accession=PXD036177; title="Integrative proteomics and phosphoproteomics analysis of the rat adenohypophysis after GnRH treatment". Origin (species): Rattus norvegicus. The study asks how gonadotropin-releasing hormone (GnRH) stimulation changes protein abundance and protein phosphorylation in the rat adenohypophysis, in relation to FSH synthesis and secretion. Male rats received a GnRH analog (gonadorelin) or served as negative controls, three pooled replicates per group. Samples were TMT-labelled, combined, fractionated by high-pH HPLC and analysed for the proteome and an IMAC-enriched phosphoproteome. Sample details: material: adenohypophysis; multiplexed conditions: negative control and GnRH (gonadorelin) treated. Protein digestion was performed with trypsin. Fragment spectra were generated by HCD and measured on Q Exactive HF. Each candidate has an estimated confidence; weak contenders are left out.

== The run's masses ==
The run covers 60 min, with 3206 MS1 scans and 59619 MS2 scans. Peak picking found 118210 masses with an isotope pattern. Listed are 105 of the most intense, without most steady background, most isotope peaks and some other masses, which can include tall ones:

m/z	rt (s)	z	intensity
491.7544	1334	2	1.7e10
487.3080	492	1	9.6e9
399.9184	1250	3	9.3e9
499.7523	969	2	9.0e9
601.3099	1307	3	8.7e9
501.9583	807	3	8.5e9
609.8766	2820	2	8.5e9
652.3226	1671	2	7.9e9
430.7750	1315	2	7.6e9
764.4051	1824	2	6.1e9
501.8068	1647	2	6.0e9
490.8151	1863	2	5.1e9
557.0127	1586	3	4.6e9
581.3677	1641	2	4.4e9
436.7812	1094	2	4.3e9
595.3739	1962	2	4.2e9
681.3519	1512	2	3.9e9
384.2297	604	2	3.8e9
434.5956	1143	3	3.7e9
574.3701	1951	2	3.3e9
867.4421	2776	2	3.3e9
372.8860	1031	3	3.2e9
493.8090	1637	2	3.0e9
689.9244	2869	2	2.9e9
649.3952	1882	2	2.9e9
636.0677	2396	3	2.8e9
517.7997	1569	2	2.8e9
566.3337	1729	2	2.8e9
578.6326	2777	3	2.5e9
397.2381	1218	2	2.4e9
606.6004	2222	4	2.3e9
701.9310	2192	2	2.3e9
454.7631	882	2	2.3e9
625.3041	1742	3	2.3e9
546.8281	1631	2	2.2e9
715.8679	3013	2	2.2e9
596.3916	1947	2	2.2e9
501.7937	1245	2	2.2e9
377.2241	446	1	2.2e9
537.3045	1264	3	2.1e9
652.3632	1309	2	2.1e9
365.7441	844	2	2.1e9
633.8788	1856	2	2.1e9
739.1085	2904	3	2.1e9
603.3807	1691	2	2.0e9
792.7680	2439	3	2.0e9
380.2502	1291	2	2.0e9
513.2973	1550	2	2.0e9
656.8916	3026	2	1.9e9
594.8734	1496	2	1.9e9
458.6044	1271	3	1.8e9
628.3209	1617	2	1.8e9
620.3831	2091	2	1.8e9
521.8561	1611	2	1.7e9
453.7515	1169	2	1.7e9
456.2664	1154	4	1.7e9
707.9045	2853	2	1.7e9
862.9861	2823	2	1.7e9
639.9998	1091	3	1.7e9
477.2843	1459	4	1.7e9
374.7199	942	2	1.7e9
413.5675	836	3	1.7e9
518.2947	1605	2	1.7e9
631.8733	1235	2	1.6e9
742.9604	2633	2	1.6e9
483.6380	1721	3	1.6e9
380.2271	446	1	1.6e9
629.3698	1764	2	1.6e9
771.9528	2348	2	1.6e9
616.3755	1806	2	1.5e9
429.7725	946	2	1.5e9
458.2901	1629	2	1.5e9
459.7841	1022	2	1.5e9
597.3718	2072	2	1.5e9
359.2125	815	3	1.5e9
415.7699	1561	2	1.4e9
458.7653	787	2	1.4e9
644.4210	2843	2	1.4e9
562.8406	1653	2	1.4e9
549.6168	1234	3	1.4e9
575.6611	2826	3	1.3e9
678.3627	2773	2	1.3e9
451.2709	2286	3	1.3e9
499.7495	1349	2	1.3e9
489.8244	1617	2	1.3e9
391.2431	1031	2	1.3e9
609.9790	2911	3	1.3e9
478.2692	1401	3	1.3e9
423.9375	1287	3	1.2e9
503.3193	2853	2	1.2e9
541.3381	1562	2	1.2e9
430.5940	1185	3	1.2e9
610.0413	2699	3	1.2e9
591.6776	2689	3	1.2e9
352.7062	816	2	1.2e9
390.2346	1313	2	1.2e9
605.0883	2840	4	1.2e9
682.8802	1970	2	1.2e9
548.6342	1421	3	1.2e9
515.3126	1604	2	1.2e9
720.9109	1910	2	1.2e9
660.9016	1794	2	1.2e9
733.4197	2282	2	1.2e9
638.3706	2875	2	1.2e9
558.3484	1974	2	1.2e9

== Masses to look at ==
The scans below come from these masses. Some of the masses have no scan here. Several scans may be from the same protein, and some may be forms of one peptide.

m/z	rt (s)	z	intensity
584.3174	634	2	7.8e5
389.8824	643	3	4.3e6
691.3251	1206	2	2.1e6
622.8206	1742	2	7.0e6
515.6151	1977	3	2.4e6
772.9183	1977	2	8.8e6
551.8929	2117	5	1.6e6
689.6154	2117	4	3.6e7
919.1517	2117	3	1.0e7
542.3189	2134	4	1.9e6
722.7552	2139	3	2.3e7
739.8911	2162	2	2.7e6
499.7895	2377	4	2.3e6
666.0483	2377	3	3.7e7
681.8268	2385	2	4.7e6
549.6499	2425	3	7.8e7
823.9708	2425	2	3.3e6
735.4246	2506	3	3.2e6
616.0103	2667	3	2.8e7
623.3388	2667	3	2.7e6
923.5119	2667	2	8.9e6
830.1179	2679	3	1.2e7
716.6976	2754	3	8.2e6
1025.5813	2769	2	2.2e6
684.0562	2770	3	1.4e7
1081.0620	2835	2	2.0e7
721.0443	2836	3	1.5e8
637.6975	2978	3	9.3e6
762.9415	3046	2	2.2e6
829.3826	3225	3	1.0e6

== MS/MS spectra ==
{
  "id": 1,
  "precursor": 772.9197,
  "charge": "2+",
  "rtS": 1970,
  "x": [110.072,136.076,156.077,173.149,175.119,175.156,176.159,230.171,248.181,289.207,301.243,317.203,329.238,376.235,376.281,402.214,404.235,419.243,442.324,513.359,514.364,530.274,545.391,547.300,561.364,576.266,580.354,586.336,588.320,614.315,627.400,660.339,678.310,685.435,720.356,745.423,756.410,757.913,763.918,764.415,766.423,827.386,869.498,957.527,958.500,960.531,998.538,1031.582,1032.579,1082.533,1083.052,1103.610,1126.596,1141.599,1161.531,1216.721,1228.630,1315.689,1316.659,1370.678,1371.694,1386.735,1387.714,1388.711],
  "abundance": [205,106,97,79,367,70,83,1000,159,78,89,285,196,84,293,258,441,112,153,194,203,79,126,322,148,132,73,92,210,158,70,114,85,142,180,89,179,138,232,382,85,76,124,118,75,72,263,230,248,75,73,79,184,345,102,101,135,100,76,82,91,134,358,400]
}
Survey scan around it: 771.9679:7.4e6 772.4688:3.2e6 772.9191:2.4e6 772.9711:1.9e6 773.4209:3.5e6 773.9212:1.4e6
Fragment ions: 175.119 = y1 +R | 419.243 = y3 +PF | 547.300 = y4 +Q | 1141.599 = y10 | 1228.630 = y11 +S | 317.203 = b1 +[+229.1629]-S | 404.235 = b2 +S | 588.320 = b4 +PS | 756.410 = b6 +PA | 869.498 = b7 +L | 998.538 = b8 +E | 1126.596 = b9 +Q | 402.214 = y3-17 | 530.274 = y4-17 | 289.207 = a1 | 763.918 = precursor-18(2+) | 230.171 = cleaved tag | 764.415 = precursor-18(2+) isotope
Putative peptide: [+229.1629]-SSPSPALEQPFR
Estimated confidence: 99%
Source protein: Synergin gamma (Synrg, Q9JKC9)

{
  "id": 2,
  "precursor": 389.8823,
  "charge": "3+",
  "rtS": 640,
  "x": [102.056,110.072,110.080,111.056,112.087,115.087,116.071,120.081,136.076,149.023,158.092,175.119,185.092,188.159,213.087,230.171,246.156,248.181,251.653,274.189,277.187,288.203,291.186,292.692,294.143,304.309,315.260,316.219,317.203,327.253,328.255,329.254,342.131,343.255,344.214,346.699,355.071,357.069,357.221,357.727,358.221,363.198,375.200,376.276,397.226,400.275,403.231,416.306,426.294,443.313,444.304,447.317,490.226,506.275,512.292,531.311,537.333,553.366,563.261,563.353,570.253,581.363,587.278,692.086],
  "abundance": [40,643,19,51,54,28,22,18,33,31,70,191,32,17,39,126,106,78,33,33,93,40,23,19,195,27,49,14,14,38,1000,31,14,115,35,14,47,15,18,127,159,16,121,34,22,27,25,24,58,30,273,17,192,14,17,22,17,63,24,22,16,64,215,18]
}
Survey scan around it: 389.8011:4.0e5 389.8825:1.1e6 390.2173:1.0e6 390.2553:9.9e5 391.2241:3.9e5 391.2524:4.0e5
Fragment ions: 175.119 = y1 +R | 246.156 = y2 +A | 375.200 = y3 +E | 490.226 = y4 +D | 587.278 = y5 +P | 294.143 = y5(2+) | 343.255 = b1 +[+229.1629]-I | 444.304 = b2 +T | 581.363 = b3 +H | 291.186 = b3(2+) | 397.226 = b5(2+) +PD | 158.092 = y1-17 | 570.253 = y5-17 | 426.294 = b2-18 | 563.353 = b3-18 | 315.260 = a1 | 416.306 = a2 | 553.366 = a3 | 185.092 = internal-PD-28 | 213.087 = internal-PD | 342.131 = internal-PDE | 102.056 = E immonium | 110.072 = H immonium | 112.087 = R-17 immonium | 230.171 = cleaved tag
Putative peptide: [+229.1629]-ITHPDEAR
Estimated confidence: 99%
Source protein: FIG4 phosphoinositide 5-phosphatase (Fig4, A6KTC8)

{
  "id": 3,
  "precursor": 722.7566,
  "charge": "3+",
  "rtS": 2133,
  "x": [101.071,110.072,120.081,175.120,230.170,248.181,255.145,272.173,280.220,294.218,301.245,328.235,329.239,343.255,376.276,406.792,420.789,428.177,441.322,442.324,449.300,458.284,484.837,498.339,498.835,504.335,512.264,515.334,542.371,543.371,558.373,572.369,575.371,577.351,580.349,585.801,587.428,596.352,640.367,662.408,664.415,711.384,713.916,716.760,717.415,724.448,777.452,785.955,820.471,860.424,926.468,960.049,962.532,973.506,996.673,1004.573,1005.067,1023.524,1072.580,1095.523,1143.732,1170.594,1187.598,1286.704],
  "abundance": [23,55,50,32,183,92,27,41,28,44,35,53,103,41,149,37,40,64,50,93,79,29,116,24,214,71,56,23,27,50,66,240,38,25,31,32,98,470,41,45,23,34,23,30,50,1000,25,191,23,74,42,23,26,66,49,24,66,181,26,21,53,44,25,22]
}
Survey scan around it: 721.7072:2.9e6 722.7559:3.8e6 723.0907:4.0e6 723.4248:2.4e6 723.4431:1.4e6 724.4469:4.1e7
Fragment ions: 175.120 = y1 +R | 272.173 = y2 +P | 596.352 = y5 +PVQ | 711.384 = y6 +D | 926.468 = y8 +SQ | 1023.524 = y9 +P | 512.264 = y9(2+) | 1170.594 = y10 +F | 585.801 = y10(2+) | 587.428 = b1 +[+229.1629]-K[+229.1629] | 294.218 = b1(2+) | 420.789 = b4(2+) +PGV | 449.300 = b5(2+) +G | 498.835 = b6(2+) +V | 1143.732 = b7 +F | 572.369 = b7(2+) | 664.415 = b9(2+) +PS | 785.955 = b11(2+) +QD | 255.145 = y2-17 | 428.177 = internal-PSQD | 101.071 = Q immonium | 120.081 = F immonium | 230.170 = cleaved tag
Putative peptide: [+229.1629]-K[+229.1629]PGVGVFPSQDPVQPR
Estimated confidence: 99%
Source protein: a variant or close relative of Synergin gamma (Synrg, Q9JKC9)

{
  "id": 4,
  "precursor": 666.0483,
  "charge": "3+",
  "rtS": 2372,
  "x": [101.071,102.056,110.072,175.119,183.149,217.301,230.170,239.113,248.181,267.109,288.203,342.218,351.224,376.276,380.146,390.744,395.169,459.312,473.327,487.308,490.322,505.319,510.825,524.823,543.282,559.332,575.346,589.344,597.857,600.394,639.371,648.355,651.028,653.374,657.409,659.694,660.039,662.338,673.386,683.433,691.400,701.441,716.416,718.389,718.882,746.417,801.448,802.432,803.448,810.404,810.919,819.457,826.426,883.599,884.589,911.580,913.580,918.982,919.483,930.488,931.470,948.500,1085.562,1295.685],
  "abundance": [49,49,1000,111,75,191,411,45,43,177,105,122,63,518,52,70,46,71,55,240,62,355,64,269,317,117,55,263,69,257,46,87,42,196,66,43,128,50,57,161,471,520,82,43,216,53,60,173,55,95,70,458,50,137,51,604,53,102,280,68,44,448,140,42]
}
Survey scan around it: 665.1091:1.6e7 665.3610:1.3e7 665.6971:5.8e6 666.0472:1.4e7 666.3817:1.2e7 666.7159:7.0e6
Fragment ions: 376.276 = y1 +K[+229.1629] | 505.319 = y2 +E | 691.400 = y3 +W | 819.457 = y4 +Q | 948.500 = y5 +E | 1085.562 = y6 +H | 543.282 = y6(2+) | 1295.685 = y8 +PI | 648.355 = y8(2+) | 487.308 = b3 +[+229.1629]-SGI | 600.394 = b4 +I | 701.441 = b5 +T | 911.580 = b7 +PI | 524.823 = b8(2+) +H | 589.344 = b9(2+) +E | 653.374 = b10(2+) +Q | 746.417 = b11(2+) +W | 673.386 = y3-18 | 801.448 = y4-18 | 802.432 = y4-17 | 930.488 = y5-18 | 931.470 = y5-17 | 803.448 = y11-17(2+) | 683.433 = b5-18 | 459.312 = a3 | 660.039 = precursor-18(3+) | 239.113 = internal-HE-28 | 267.109 = internal-HE | 395.169 = internal-HEQ | 101.071 = Q immonium | 102.056 = E immonium | 110.072 = H immonium | 230.170 = cleaved tag
Putative peptide: [+229.1629]-SGIITPIHEQWEK[+229.1629]
Estimated confidence: 99%
Source protein: Proteasome inhibitor PI31 subunit (Psmf1, Q5XIU5)

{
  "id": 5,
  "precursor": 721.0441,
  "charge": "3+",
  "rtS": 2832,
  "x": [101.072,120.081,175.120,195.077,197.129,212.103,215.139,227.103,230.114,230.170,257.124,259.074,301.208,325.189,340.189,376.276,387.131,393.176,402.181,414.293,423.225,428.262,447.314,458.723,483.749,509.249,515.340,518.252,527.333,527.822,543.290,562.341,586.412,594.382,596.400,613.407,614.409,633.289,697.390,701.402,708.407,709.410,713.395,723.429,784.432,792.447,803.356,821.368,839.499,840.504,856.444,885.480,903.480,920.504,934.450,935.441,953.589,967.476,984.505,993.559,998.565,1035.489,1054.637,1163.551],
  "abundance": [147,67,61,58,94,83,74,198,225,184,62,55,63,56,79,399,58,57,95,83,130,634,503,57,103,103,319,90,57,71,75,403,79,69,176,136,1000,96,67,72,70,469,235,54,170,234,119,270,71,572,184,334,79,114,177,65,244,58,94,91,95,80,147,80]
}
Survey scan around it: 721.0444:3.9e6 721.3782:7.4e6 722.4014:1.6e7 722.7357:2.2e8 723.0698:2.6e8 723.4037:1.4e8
Fragment ions: 175.120 = y1 +R | 428.262 = y4 +PVG | 543.290 = y5 +D | 713.395 = y7 +GL | 784.432 = y8 +A | 885.480 = y9 +T | 998.565 = y10 +I | 301.208 = b1 +[+229.1629]-A | 633.289 = b4 +C[+57.0215]GD | 821.368 = b6 +ST | 934.450 = b7 +L | 1163.551 = b9 +TQ | 803.356 = b6-18 | 212.103 = internal-TAG-18 | 230.114 = internal-TAG | 101.072 = Q immonium | 230.170 = cleaved tag
Putative peptide: [+229.1629]-AC[+57.0215]GDSTLTQITAGLDPVGR
Estimated confidence: 99%
Source protein: Guanine nucleotide-binding protein G(I)/G(S)/G(T) subunit beta-2 (Gnb2, P54313)

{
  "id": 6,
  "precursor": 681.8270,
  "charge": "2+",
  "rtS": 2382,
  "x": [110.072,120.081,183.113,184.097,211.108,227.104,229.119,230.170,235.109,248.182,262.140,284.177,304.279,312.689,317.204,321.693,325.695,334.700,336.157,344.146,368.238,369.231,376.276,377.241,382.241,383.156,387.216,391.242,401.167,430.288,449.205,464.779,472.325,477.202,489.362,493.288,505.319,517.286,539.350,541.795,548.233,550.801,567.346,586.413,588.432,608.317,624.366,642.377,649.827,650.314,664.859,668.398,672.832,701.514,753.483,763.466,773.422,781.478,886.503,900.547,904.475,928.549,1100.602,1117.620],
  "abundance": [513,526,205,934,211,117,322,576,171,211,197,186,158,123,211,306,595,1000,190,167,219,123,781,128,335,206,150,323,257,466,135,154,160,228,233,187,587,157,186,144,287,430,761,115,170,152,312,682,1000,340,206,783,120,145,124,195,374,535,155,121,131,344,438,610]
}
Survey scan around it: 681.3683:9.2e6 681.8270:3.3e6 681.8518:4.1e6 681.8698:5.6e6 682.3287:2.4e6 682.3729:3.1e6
Fragment ions: -
Putative peptide: not identified

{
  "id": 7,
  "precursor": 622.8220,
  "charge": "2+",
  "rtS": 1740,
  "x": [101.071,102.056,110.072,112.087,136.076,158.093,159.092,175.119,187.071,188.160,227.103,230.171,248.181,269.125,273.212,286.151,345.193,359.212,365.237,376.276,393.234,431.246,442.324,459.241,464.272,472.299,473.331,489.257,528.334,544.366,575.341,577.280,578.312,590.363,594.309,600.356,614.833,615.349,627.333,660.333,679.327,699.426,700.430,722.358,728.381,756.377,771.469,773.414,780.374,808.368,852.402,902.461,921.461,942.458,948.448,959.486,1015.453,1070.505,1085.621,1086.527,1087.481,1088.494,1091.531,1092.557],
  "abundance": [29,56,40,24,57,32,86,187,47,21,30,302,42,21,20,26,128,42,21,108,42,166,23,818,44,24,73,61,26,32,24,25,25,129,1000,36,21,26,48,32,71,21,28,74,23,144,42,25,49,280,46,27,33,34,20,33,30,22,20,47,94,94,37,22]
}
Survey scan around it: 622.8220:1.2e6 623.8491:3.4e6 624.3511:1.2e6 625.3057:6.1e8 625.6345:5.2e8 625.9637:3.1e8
Fragment ions: 175.119 = y1 +R | 489.257 = y3 +WQ | 852.402 = y6 +AYE | 393.234 = b1 +[+229.1629]-Y | 464.272 = b2 +A | 627.333 = b3 +Y | 756.377 = b4 +E | 942.458 = b5 +W | 158.093 = y1-17 | 286.151 = y2-17 | 365.237 = a1 | 728.381 = a4 | 101.071 = Q immonium | 102.056 = E immonium | 112.087 = R-17 immonium | 136.076 = Y immonium | 159.092 = W immonium | 230.171 = cleaved tag
Putative peptide: [+229.1629]-YAYEWQR
Estimated confidence: 90%
Source protein: Synergin gamma (Synrg, Q9JKC9)

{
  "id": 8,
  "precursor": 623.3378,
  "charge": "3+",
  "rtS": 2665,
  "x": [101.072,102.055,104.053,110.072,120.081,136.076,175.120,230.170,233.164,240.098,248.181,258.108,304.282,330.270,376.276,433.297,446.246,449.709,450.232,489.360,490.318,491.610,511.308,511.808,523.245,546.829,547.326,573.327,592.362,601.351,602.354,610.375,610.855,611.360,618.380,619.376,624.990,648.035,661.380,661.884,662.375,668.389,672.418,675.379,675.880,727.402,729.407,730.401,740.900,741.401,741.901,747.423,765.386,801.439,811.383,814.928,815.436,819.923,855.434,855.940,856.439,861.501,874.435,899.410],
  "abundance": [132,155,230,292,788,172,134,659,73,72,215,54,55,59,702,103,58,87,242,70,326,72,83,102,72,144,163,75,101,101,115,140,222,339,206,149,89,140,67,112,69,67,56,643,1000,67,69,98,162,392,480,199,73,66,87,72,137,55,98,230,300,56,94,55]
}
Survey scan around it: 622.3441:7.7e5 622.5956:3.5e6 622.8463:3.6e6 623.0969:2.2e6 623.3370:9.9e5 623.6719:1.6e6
Fragment ions: 376.276 = y1 +K[+229.1629] | 490.318 = y2 +N | 446.246 = b2 +[+229.1629]-SE | 672.418 = b4 +LL | 102.055 = E immonium | 230.170 = cleaved tag
Putative peptide: [+229.1629]-SELLPAEWNSNK[+229.1629] with a sodium ion in place of a proton (+21.982 Da); the site is not settled
Estimated confidence: 25%
Source protein: Proteasome inhibitor PI31 subunit (Psmf1, Q5XIU5), if the peptide is right

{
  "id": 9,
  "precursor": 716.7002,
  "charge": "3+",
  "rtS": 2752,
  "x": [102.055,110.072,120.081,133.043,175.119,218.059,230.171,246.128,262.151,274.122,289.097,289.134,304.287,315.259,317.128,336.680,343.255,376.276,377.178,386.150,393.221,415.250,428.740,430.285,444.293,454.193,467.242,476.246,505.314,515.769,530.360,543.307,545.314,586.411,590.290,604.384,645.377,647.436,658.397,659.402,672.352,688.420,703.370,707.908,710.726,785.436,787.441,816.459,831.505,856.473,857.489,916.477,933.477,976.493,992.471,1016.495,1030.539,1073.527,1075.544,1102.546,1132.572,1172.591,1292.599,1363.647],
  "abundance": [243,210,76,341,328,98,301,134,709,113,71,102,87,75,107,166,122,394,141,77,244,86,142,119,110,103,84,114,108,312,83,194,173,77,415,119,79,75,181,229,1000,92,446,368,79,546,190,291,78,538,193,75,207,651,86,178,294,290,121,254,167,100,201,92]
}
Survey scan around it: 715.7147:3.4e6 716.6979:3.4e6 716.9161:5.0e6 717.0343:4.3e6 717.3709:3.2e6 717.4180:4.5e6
Fragment ions: 175.119 = y1 +R | 262.151 = y2 +S | 377.178 = y3 +D | 476.246 = y4 +V | 590.290 = y5 +N | 703.370 = y6 +L | 816.459 = y7 +L | 976.493 = y8 +C[+57.0215] | 1075.544 = y9 +V | 1132.572 = y10 +G | 1292.599 = y11 +C[+57.0215] | 1363.647 = y12 +A | 415.250 = b2 +[+229.1629]-NA | 543.307 = b3 +Q | 672.352 = b4 +E | 785.436 = b5 +L | 856.473 = b6 +A | 1016.495 = b7 +C[+57.0215] | 1073.527 = b8 +G | 1172.591 = b9 +V | 218.059 = internal-C[+57.0215]G | 246.128 = internal-C[+57.0215]L-28 | 274.122 = internal-C[+57.0215]L | 289.097 = internal-AC[+57.0215]G | 317.128 = internal-C[+57.0215]GV | 102.055 = E immonium | 133.043 = C(cam) immonium | 230.171 = cleaved tag
Putative peptide: [+229.1629]-NAQELAC[+57.0215]GVC[+57.0215]LLNVDSR
Estimated confidence: 99%
Source protein: Synergin gamma (Synrg, Q9JKC9)

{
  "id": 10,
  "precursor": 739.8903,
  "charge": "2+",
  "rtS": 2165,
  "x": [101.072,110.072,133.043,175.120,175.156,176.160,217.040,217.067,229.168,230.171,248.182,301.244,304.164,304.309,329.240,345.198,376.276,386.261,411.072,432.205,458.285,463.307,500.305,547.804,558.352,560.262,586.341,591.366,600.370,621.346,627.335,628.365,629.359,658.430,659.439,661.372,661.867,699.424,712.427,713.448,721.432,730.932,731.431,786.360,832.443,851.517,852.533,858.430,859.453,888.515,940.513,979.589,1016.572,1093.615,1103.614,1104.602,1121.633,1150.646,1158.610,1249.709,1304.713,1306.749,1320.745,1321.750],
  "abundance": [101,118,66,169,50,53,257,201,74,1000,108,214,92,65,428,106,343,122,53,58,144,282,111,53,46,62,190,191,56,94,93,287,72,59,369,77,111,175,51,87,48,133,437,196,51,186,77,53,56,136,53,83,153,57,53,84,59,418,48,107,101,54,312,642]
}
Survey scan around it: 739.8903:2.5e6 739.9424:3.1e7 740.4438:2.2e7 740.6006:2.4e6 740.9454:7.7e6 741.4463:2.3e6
Fragment ions: 175.120 = y1 +R | 304.164 = y2 +E | 858.430 = y7 | 345.198 = b1 +[+229.1629]-D | 458.285 = b2 +L | 621.346 = b3 +Y | 832.443 = b5 +PN | 230.171 = cleaved tag
Putative peptide: [+229.1629]-DLYPNLTEER
Estimated confidence: 90%
Source protein: MCC regulator of WNT signaling pathway (Mcc, A0A0G2K6G7)

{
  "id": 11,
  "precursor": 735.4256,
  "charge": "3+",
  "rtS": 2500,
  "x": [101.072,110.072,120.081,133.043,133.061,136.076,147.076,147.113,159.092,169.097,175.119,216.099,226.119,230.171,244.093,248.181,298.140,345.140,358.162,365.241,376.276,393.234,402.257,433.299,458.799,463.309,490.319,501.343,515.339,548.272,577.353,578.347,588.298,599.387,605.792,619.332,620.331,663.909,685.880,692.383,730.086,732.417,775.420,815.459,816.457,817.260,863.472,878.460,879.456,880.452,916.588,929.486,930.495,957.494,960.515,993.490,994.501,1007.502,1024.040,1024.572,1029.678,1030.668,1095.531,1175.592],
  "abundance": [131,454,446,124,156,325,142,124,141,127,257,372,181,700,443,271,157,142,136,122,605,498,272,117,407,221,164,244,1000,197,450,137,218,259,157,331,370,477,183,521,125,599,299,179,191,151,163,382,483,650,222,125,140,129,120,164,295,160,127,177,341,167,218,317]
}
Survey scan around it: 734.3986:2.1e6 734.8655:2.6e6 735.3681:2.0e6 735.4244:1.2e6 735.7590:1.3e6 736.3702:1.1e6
Fragment ions: 376.276 = y1 +K[+229.1629] | 490.319 = y2 +N | 577.353 = y3 +S | 692.383 = y4 +N[+0.9840] | 878.460 = y5 +W | 1007.502 = y6 +E | 1175.592 = y8 +PA | 588.298 = y8(2+) | 402.257 = b3(2+) +[+229.1629]-K[+229.1629]SE | 916.588 = b4 +L | 458.799 = b4(2+) | 1029.678 = b5 +L | 515.339 = b5(2+) | 599.387 = b7(2+) +PA | 663.909 = b8(2+) +E | 298.140 = internal-PAE | 159.092 = W immonium | 230.171 = cleaved tag
Putative peptide: [+229.1629]-K[+229.1629]SELLPAEWN[+0.9840]SNK[+229.1629]
Estimated confidence: 98%
Source protein: Proteasome inhibitor PI31 subunit (Psmf1, Q5XIU5)

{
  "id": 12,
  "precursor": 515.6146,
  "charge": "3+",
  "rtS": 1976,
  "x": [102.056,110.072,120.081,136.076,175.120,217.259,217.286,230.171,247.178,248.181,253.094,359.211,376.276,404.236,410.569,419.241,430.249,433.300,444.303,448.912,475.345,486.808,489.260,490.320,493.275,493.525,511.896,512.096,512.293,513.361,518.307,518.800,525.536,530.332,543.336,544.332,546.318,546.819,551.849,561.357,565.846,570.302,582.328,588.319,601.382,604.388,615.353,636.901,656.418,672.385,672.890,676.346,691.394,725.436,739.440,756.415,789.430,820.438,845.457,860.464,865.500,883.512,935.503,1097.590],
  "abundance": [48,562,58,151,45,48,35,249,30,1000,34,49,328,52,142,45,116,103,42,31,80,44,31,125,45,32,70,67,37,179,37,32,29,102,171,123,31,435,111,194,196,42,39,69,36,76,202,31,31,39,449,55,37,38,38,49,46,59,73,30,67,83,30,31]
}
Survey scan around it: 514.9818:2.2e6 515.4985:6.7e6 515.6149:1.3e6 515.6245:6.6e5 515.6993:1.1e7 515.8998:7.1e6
The same neutral mass as scan 1, in a different charge state and at about the same time. Shared peaks include scan 1's b2, b4, b6, y1 and y3.
Fragment ions: 175.120 = y1 +R | 419.241 = y3 +PF | 676.346 = y5 +EQ | 789.430 = y6 +L | 860.464 = y7 +A | 404.236 = b2 +[+229.1629]-SS | 588.319 = b4 +PS | 756.415 = b6 +PA | 570.302 = b4-18 | 102.056 = E immonium | 120.081 = F immonium | 230.171 = cleaved tag
Putative peptide: [+229.1629]-SSPSPALEQPFR
Estimated confidence: 90%
Source protein: Synergin gamma (Synrg, Q9JKC9)

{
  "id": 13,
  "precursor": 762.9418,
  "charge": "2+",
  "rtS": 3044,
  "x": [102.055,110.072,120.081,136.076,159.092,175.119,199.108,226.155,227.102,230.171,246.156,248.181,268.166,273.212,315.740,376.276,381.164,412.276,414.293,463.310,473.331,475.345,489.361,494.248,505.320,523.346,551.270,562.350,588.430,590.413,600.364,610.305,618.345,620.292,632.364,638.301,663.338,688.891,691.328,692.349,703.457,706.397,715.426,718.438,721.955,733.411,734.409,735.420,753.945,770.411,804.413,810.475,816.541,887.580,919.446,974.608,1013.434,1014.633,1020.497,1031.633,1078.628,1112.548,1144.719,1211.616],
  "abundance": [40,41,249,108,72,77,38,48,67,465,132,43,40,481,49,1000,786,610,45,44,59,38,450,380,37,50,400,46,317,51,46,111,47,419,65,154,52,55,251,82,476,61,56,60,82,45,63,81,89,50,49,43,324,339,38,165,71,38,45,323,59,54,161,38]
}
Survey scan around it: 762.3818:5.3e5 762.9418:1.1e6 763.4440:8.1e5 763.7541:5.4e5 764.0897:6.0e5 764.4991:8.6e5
Fragment ions: 376.276 = y1 +K[+229.1629] | 489.361 = y2 +I | 588.430 = y3 +V | 703.457 = y4 +D | 816.541 = y5 +L | 887.580 = y6 +A | 974.608 = y7 +S | 1031.633 = y8 +G | 1144.719 = y9 +L | 381.164 = b1 +[+229.1629]-C[+47.9847] | 494.248 = b2 +L | 551.270 = b3 +G | 638.301 = b4 +S | 620.292 = b4-18 | 691.328 = b5-18 | 804.413 = b6-18 | 919.446 = b7-18 | 610.305 = a4 | 230.171 = cleaved tag
Putative peptide: [+229.1629]-C[+47.9847]LGSALDVIK[+229.1629]
Estimated confidence: 90%
Source protein: Synergin gamma (Synrg, Q9JKC9)

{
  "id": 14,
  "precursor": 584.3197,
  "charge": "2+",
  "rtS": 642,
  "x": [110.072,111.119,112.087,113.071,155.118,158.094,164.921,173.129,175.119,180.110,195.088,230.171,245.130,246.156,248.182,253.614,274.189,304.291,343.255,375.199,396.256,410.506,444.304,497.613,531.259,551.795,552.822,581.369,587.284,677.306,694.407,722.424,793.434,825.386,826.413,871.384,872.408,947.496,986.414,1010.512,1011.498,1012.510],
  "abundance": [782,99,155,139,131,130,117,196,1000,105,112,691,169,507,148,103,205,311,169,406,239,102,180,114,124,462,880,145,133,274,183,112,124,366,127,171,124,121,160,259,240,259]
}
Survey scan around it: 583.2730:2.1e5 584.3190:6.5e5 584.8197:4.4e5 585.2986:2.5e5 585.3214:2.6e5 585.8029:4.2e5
The same neutral mass as scan 2, in a different charge state and at about the same time. Recurring here: that scan's b1, b2, b3, y1, y2, y3 and y5.
Fragment ions: 175.119 = y1 +R | 246.156 = y2 +A | 375.199 = y3 +E | 587.284 = y5 +PD | 825.386 = y7 +TH | 343.255 = b1 +[+229.1629]-I | 444.304 = b2 +T | 581.369 = b3 +H | 793.434 = b5 +PD | 158.094 = y1-17 | 110.072 = H immonium | 112.087 = R-17 immonium | 230.171 = cleaved tag
Putative peptide: [+229.1629]-ITHPDEAR
Estimated confidence: 99%
Source protein: FIG4 phosphoinositide 5-phosphatase (Fig4, A6KTC8)

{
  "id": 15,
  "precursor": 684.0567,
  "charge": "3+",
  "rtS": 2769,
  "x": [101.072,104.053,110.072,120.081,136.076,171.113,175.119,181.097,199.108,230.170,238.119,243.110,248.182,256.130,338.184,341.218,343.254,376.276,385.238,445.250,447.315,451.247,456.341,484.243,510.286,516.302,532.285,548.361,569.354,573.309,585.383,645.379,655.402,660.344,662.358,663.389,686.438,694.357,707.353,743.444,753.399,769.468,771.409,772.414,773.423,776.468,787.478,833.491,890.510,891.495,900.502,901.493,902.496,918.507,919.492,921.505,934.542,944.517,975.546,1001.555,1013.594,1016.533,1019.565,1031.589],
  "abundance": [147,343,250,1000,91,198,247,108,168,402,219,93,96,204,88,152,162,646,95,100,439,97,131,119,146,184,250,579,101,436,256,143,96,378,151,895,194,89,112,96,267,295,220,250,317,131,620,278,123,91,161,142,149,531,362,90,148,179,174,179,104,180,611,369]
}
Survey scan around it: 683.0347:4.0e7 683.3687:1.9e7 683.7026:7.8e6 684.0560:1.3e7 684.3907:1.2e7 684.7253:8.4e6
Fragment ions: 376.276 = y1 +K[+229.1629] | 447.315 = y2 +A | 548.361 = y3 +T | 663.389 = y4 +D | 776.468 = y5 +I | 833.491 = y6 +G | 934.542 = y7 +T | 1031.589 = y8 +P | 516.302 = y8(2+) | 343.254 = b1 +[+229.1629]-I | 456.341 = b2 +L | 585.383 = b3 +E | 686.438 = b4 +T | 787.478 = b5 +T | 918.507 = b6 +M | 1019.565 = b7 +T | 645.379 = y4-18 | 1013.594 = y8-18 | 769.468 = b5-18 | 900.502 = b6-18 | 1001.555 = b7-18 | 171.113 = internal-GI | 181.097 = internal-TP-18 | 199.108 = internal-TP | 238.119 = internal-PTG-18 | 256.130 = internal-PTG | 484.243 = internal-PTGID | 104.053 = M immonium | 230.170 = cleaved tag
Putative peptide: [+229.1629]-ILETTMTPTGIDTAK[+229.1629]
Estimated confidence: 99%
Source protein: Synergin gamma (Synrg, Q9JKC9)

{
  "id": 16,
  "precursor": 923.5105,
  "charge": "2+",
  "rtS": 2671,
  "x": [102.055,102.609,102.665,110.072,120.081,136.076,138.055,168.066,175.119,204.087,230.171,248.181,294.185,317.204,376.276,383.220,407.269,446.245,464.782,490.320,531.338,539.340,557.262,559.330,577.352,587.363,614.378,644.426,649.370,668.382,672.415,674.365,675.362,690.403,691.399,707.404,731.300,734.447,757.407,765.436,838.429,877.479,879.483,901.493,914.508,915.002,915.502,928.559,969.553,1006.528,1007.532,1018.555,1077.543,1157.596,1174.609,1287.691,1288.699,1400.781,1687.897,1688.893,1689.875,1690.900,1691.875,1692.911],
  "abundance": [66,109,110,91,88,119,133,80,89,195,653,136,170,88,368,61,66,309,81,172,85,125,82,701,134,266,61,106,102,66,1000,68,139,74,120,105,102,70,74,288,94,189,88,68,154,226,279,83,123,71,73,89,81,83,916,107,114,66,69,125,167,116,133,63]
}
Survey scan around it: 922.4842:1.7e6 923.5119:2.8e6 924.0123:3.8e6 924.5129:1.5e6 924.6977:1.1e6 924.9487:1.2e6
Compared with scan 11, this peptide measures about 358.25 Da lighter. The peaks in common include that scan's y1, y2 and y3.
Fragment ions: 376.276 = y1 +K[+229.1629] | 490.320 = y2 +N | 577.352 = y3 +S | 691.399 = y4 +N | 877.479 = y5 +W | 1006.528 = y6 +E | 1077.543 = y7 +A | 1174.609 = y8 +P | 1287.691 = y9 +L | 1400.781 = y10 +L | 317.204 = b1 +[+229.1629]-S | 446.245 = b2 +E | 559.330 = b3 +L | 672.415 = b4 +L | 969.553 = b7 +PAE | 674.365 = y4-17 | 1157.596 = y8-17 | 531.338 = a3 | 914.508 = precursor-18(2+) | 915.002 = precursor-17(2+) | 102.055 = E immonium | 230.171 = cleaved tag | 915.502 = precursor-17(2+) isotope | 1007.532 = y6 isotope | 1288.699 = y9 isotope
Putative peptide: [+229.1629]-SELLPAEWNSNK[+229.1629]
Estimated confidence: 99%
Source protein: Proteasome inhibitor PI31 subunit (Psmf1, Q5XIU5)

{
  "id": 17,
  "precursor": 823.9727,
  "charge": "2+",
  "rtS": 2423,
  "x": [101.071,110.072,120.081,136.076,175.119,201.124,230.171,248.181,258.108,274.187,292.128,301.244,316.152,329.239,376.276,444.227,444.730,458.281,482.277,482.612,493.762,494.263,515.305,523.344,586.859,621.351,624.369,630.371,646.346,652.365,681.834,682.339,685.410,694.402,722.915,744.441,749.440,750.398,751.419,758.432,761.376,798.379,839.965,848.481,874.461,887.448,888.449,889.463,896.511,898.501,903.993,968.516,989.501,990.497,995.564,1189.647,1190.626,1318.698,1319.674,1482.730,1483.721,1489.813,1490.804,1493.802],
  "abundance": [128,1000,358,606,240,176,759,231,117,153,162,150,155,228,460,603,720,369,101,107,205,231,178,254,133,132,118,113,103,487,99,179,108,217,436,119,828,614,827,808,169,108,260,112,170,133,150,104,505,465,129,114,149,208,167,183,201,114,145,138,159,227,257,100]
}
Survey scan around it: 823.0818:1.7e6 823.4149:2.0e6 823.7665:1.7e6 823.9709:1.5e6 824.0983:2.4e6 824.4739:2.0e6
Fragment ions: 376.276 = y1 +K[+229.1629] | 523.344 = y2 +F | 749.440 = y4 +PE | 896.511 = y5 +F | 1189.647 = y8 +GHV | 1318.698 = y9 +E | 329.239 = b1 +[+229.1629]-V | 458.281 = b2 +E | 515.305 = b3 +G | 652.365 = b4 +H | 898.501 = b6 +VF | 995.564 = b7 +P | 301.244 = a1 | 624.369 = a4 | 110.072 = H immonium | 120.081 = F immonium | 230.171 = cleaved tag
Putative peptide: [+229.1629]-VEGHVFPEFK[+229.1629]
Estimated confidence: 99%
Source protein: Hepatocyte growth factor-regulated tyrosine kinase substrate (Hgs, Q9JJ50)

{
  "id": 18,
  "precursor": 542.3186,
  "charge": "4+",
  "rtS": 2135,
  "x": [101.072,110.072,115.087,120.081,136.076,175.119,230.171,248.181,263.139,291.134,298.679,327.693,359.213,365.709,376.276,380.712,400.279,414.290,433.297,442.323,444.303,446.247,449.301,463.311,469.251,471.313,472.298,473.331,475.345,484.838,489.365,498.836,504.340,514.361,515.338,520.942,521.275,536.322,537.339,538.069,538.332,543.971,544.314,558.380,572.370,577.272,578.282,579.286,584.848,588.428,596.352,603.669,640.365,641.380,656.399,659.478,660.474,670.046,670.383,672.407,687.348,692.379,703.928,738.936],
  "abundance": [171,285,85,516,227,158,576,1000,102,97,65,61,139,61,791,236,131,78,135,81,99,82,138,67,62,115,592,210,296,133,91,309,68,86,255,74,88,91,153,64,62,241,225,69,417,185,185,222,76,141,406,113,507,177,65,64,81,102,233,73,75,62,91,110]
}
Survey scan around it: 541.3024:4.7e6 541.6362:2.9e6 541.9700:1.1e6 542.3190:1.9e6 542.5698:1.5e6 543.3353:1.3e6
The same neutral mass as scan 3, in a different charge state and at about the same time. Shared peaks include that scan's b5(2+), b6(2+), b7(2+), y1 and y5.
Fragment ions: 175.119 = y1 +R | 596.352 = y5 | 298.679 = y5(2+) | 449.301 = b5(2+) | 498.836 = b6(2+) +V | 572.370 = b7(2+) +F | 101.072 = Q immonium | 120.081 = F immonium | 230.171 = cleaved tag
Putative peptide: [+229.1629]-K[+229.1629]PGVGVFPSQDPVQPR
Estimated confidence: 90%
Source protein: a variant or close relative of Synergin gamma (Synrg, Q9JKC9)

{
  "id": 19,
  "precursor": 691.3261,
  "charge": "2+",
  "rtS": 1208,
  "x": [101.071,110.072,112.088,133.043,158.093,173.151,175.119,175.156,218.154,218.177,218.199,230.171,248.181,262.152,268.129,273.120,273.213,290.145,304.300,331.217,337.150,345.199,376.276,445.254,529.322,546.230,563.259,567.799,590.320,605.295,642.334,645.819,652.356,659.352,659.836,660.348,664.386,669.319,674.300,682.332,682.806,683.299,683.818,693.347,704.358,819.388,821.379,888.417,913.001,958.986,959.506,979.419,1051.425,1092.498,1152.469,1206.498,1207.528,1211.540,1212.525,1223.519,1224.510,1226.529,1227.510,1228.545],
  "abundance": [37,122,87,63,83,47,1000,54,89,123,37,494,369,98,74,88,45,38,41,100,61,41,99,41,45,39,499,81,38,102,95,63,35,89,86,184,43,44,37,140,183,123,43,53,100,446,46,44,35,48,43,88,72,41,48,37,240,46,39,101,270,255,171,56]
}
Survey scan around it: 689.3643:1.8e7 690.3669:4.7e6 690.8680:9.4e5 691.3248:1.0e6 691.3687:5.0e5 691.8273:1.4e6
Fragment ions: 175.119 = y1 +R | 290.145 = y2 +D | 563.259 = y4 +C[+57.0215]L | 1051.425 = y8 | 331.217 = b1 +[+229.1629]-T | 445.254 = b2 +N | 605.295 = b3 +C[+57.0215] | 704.358 = b4 +V | 819.388 = b5 +D | 979.419 = b6 +C[+57.0215] | 1092.498 = b7 +L | 1207.528 = b8 +D | 158.093 = y1-17 | 273.120 = y2-17 | 546.230 = y4-17 | 682.806 = precursor-17(2+) | 112.088 = R-17 immonium | 133.043 = C(cam) immonium | 230.171 = cleaved tag
Putative peptide: [+229.1629]-TNC[+57.0215]VDC[+57.0215]LDR
Estimated confidence: 99%
Source protein: FIG4 phosphoinositide 5-phosphatase (Fig4, A6KTC8)

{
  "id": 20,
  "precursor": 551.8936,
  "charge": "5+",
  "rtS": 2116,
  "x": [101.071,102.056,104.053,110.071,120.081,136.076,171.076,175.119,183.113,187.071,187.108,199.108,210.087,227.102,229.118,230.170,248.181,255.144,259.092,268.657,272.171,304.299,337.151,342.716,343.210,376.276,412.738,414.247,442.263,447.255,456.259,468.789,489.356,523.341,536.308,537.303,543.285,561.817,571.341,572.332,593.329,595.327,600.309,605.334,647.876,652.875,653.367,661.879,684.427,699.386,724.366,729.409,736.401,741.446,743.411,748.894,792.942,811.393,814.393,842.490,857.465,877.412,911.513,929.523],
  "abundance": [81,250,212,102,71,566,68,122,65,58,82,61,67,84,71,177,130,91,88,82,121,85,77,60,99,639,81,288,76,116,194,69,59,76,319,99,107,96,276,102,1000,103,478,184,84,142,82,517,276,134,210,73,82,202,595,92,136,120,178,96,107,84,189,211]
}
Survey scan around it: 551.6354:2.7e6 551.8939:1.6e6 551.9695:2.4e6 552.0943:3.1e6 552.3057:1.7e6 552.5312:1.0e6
Fragment ions: 175.119 = y1 +R | 272.171 = y2 +P | 343.210 = y3 +A | 414.247 = y4 +A | 543.285 = y5 +E | 600.309 = y6 +G | 699.386 = y7 +V | 814.393 = y8 +D | 468.789 = b4(2+) | 561.817 = b6(2+) +AD | 605.334 = b7(2+) +S | 661.879 = b8(2+) +L | 743.411 = b9(2+) +Y | 792.942 = b10(2+) +V | 857.465 = b11(2+) +E | 255.144 = y2-17 | 652.875 = b8-18(2+) | 653.367 = b8-17(2+) | 102.056 = E immonium | 110.071 = H immonium | 136.076 = Y immonium | 230.170 = cleaved tag
Putative peptide: [+229.1629]-K[+229.1629]HPDADSLYVEEVDVGEAAPR
Estimated confidence: 99%
Source protein: Aminoacyl tRNA synthetase complex-interacting multifunctional protein 1 (Aimp1, Q4G079)

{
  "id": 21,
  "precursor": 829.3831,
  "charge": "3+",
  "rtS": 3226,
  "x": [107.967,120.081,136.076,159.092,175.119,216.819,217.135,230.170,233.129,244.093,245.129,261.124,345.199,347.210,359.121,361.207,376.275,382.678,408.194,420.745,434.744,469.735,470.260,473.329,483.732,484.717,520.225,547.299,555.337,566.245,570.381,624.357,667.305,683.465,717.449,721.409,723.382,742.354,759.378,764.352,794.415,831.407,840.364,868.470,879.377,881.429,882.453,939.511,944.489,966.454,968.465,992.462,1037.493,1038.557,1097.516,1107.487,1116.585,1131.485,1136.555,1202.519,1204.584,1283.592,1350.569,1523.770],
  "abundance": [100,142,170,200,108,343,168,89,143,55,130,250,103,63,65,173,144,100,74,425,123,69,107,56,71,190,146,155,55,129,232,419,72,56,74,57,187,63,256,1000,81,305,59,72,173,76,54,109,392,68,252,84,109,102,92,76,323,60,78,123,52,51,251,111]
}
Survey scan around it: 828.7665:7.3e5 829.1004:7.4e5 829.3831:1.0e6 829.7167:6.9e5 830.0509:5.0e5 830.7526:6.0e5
Fragment ions: 175.119 = y1 +R | 520.225 = y4 +GC[+57.0215]Q | 667.305 = y5 +F | 764.352 = y6 +P | 382.678 = y6(2+) | 879.377 = y7 +D | 992.462 = y8 +L | 1107.487 = y9 +D | 1350.569 = y12 +GGE | 345.199 = b1 +[+229.1629]-D | 555.337 = b3 +PL | 966.454 = b6 +S[+79.9663]PF | 1037.493 = b7 +A | 1136.555 = b8 +V | 624.357 = b4-98 | 721.409 = b5-98 | 868.470 = b6-98 | 939.511 = b7-98 | 244.093 = internal-GGE | 359.121 = internal-GGED | 120.081 = F immonium | 230.170 = cleaved tag
Putative peptide: [+229.1629]-DPLS[+79.9663]PFAVGGEDLDPFGC[+57.0215]QR
Estimated confidence: 98%
Source protein: Proteasome inhibitor PI31 subunit (Psmf1, Q5XIU5)

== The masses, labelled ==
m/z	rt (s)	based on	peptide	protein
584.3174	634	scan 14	[+229.1629]-ITHPDEAR	Fig4
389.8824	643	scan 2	[+229.1629]-ITHPDEAR	Fig4
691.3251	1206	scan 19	[+229.1629]-TNC[+57.0215]VDC[+57.0215]LDR	Fig4
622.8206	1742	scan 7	[+229.1629]-YAYEWQR	Synrg
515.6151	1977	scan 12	[+229.1629]-SSPSPALEQPFR	Synrg
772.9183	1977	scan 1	[+229.1629]-SSPSPALEQPFR	Synrg
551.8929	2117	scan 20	[+229.1629]-K[+229.1629]HPDADSLYVEEVDVGEAAPR	Aimp1
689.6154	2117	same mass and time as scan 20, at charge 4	[+229.1629]-K[+229.1629]HPDADSLYVEEVDVGEAAPR	Aimp1
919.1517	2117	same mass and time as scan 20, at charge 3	[+229.1629]-K[+229.1629]HPDADSLYVEEVDVGEAAPR	Aimp1
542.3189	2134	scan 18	[+229.1629]-K[+229.1629]PGVGVFPSQDPVQPR	a variant or close relative of Synrg
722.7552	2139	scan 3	[+229.1629]-K[+229.1629]PGVGVFPSQDPVQPR	a variant or close relative of Synrg
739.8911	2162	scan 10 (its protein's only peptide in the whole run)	[+229.1629]-DLYPNLTEER	Mcc (rests on one peptide)
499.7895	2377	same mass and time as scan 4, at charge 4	[+229.1629]-SGIITPIHEQWEK[+229.1629]	Psmf1
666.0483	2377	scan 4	[+229.1629]-SGIITPIHEQWEK[+229.1629]	Psmf1
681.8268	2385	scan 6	no label	-
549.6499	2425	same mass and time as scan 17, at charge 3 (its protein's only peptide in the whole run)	[+229.1629]-VEGHVFPEFK[+229.1629]	Hgs (rests on one peptide)
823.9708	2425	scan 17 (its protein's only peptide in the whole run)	[+229.1629]-VEGHVFPEFK[+229.1629]	Hgs (rests on one peptide)
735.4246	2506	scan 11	[+229.1629]-K[+229.1629]SELLPAEWN[+0.9840]SNK[+229.1629]	Psmf1
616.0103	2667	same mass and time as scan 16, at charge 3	[+229.1629]-SELLPAEWNSNK[+229.1629]	Psmf1
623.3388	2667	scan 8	[+229.1629]-SELLPAEWNSNK[+229.1629] with a sodium ion in place of a proton (+21.982 Da) (unlocalised) (only a guess)	Psmf1, if the peptide is right
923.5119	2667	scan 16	[+229.1629]-SELLPAEWNSNK[+229.1629]	Psmf1
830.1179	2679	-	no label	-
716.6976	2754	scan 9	[+229.1629]-NAQELAC[+57.0215]GVC[+57.0215]LLNVDSR	Synrg
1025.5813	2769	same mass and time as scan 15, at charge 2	[+229.1629]-ILETTMTPTGIDTAK[+229.1629]	Synrg
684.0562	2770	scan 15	[+229.1629]-ILETTMTPTGIDTAK[+229.1629]	Synrg
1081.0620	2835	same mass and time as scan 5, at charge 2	[+229.1629]-AC[+57.0215]GDSTLTQITAGLDPVGR	Gnb2
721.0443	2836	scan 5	[+229.1629]-AC[+57.0215]GDSTLTQITAGLDPVGR	Gnb2
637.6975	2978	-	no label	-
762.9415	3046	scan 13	[+229.1629]-C[+47.9847]LGSALDVIK[+229.1629]	Synrg
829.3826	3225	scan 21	[+229.1629]-DPLS[+79.9663]PFAVGGEDLDPFGC[+57.0215]QR	Psmf1

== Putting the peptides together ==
- Scans 1, 3, 7, 9, 12, 13, 15 and 18: 6 peptides of Synergin gamma (Synrg, Q9JKC9) or of its close relatives.
- Scans 2, 14 and 19: 2 peptides of FIG4 phosphoinositide 5-phosphatase (Fig4, A6KTC8). These scans cover residues 142-149 and 484-492 of its 907 residues.
- Scans 4, 11, 16 and 21: 4 peptides of Proteasome inhibitor PI31 subunit (Psmf1, Q5XIU5). These scans cover residues 50-62, 136-148 and 186-205 of its 271 residues. Scan 8 may belong here too.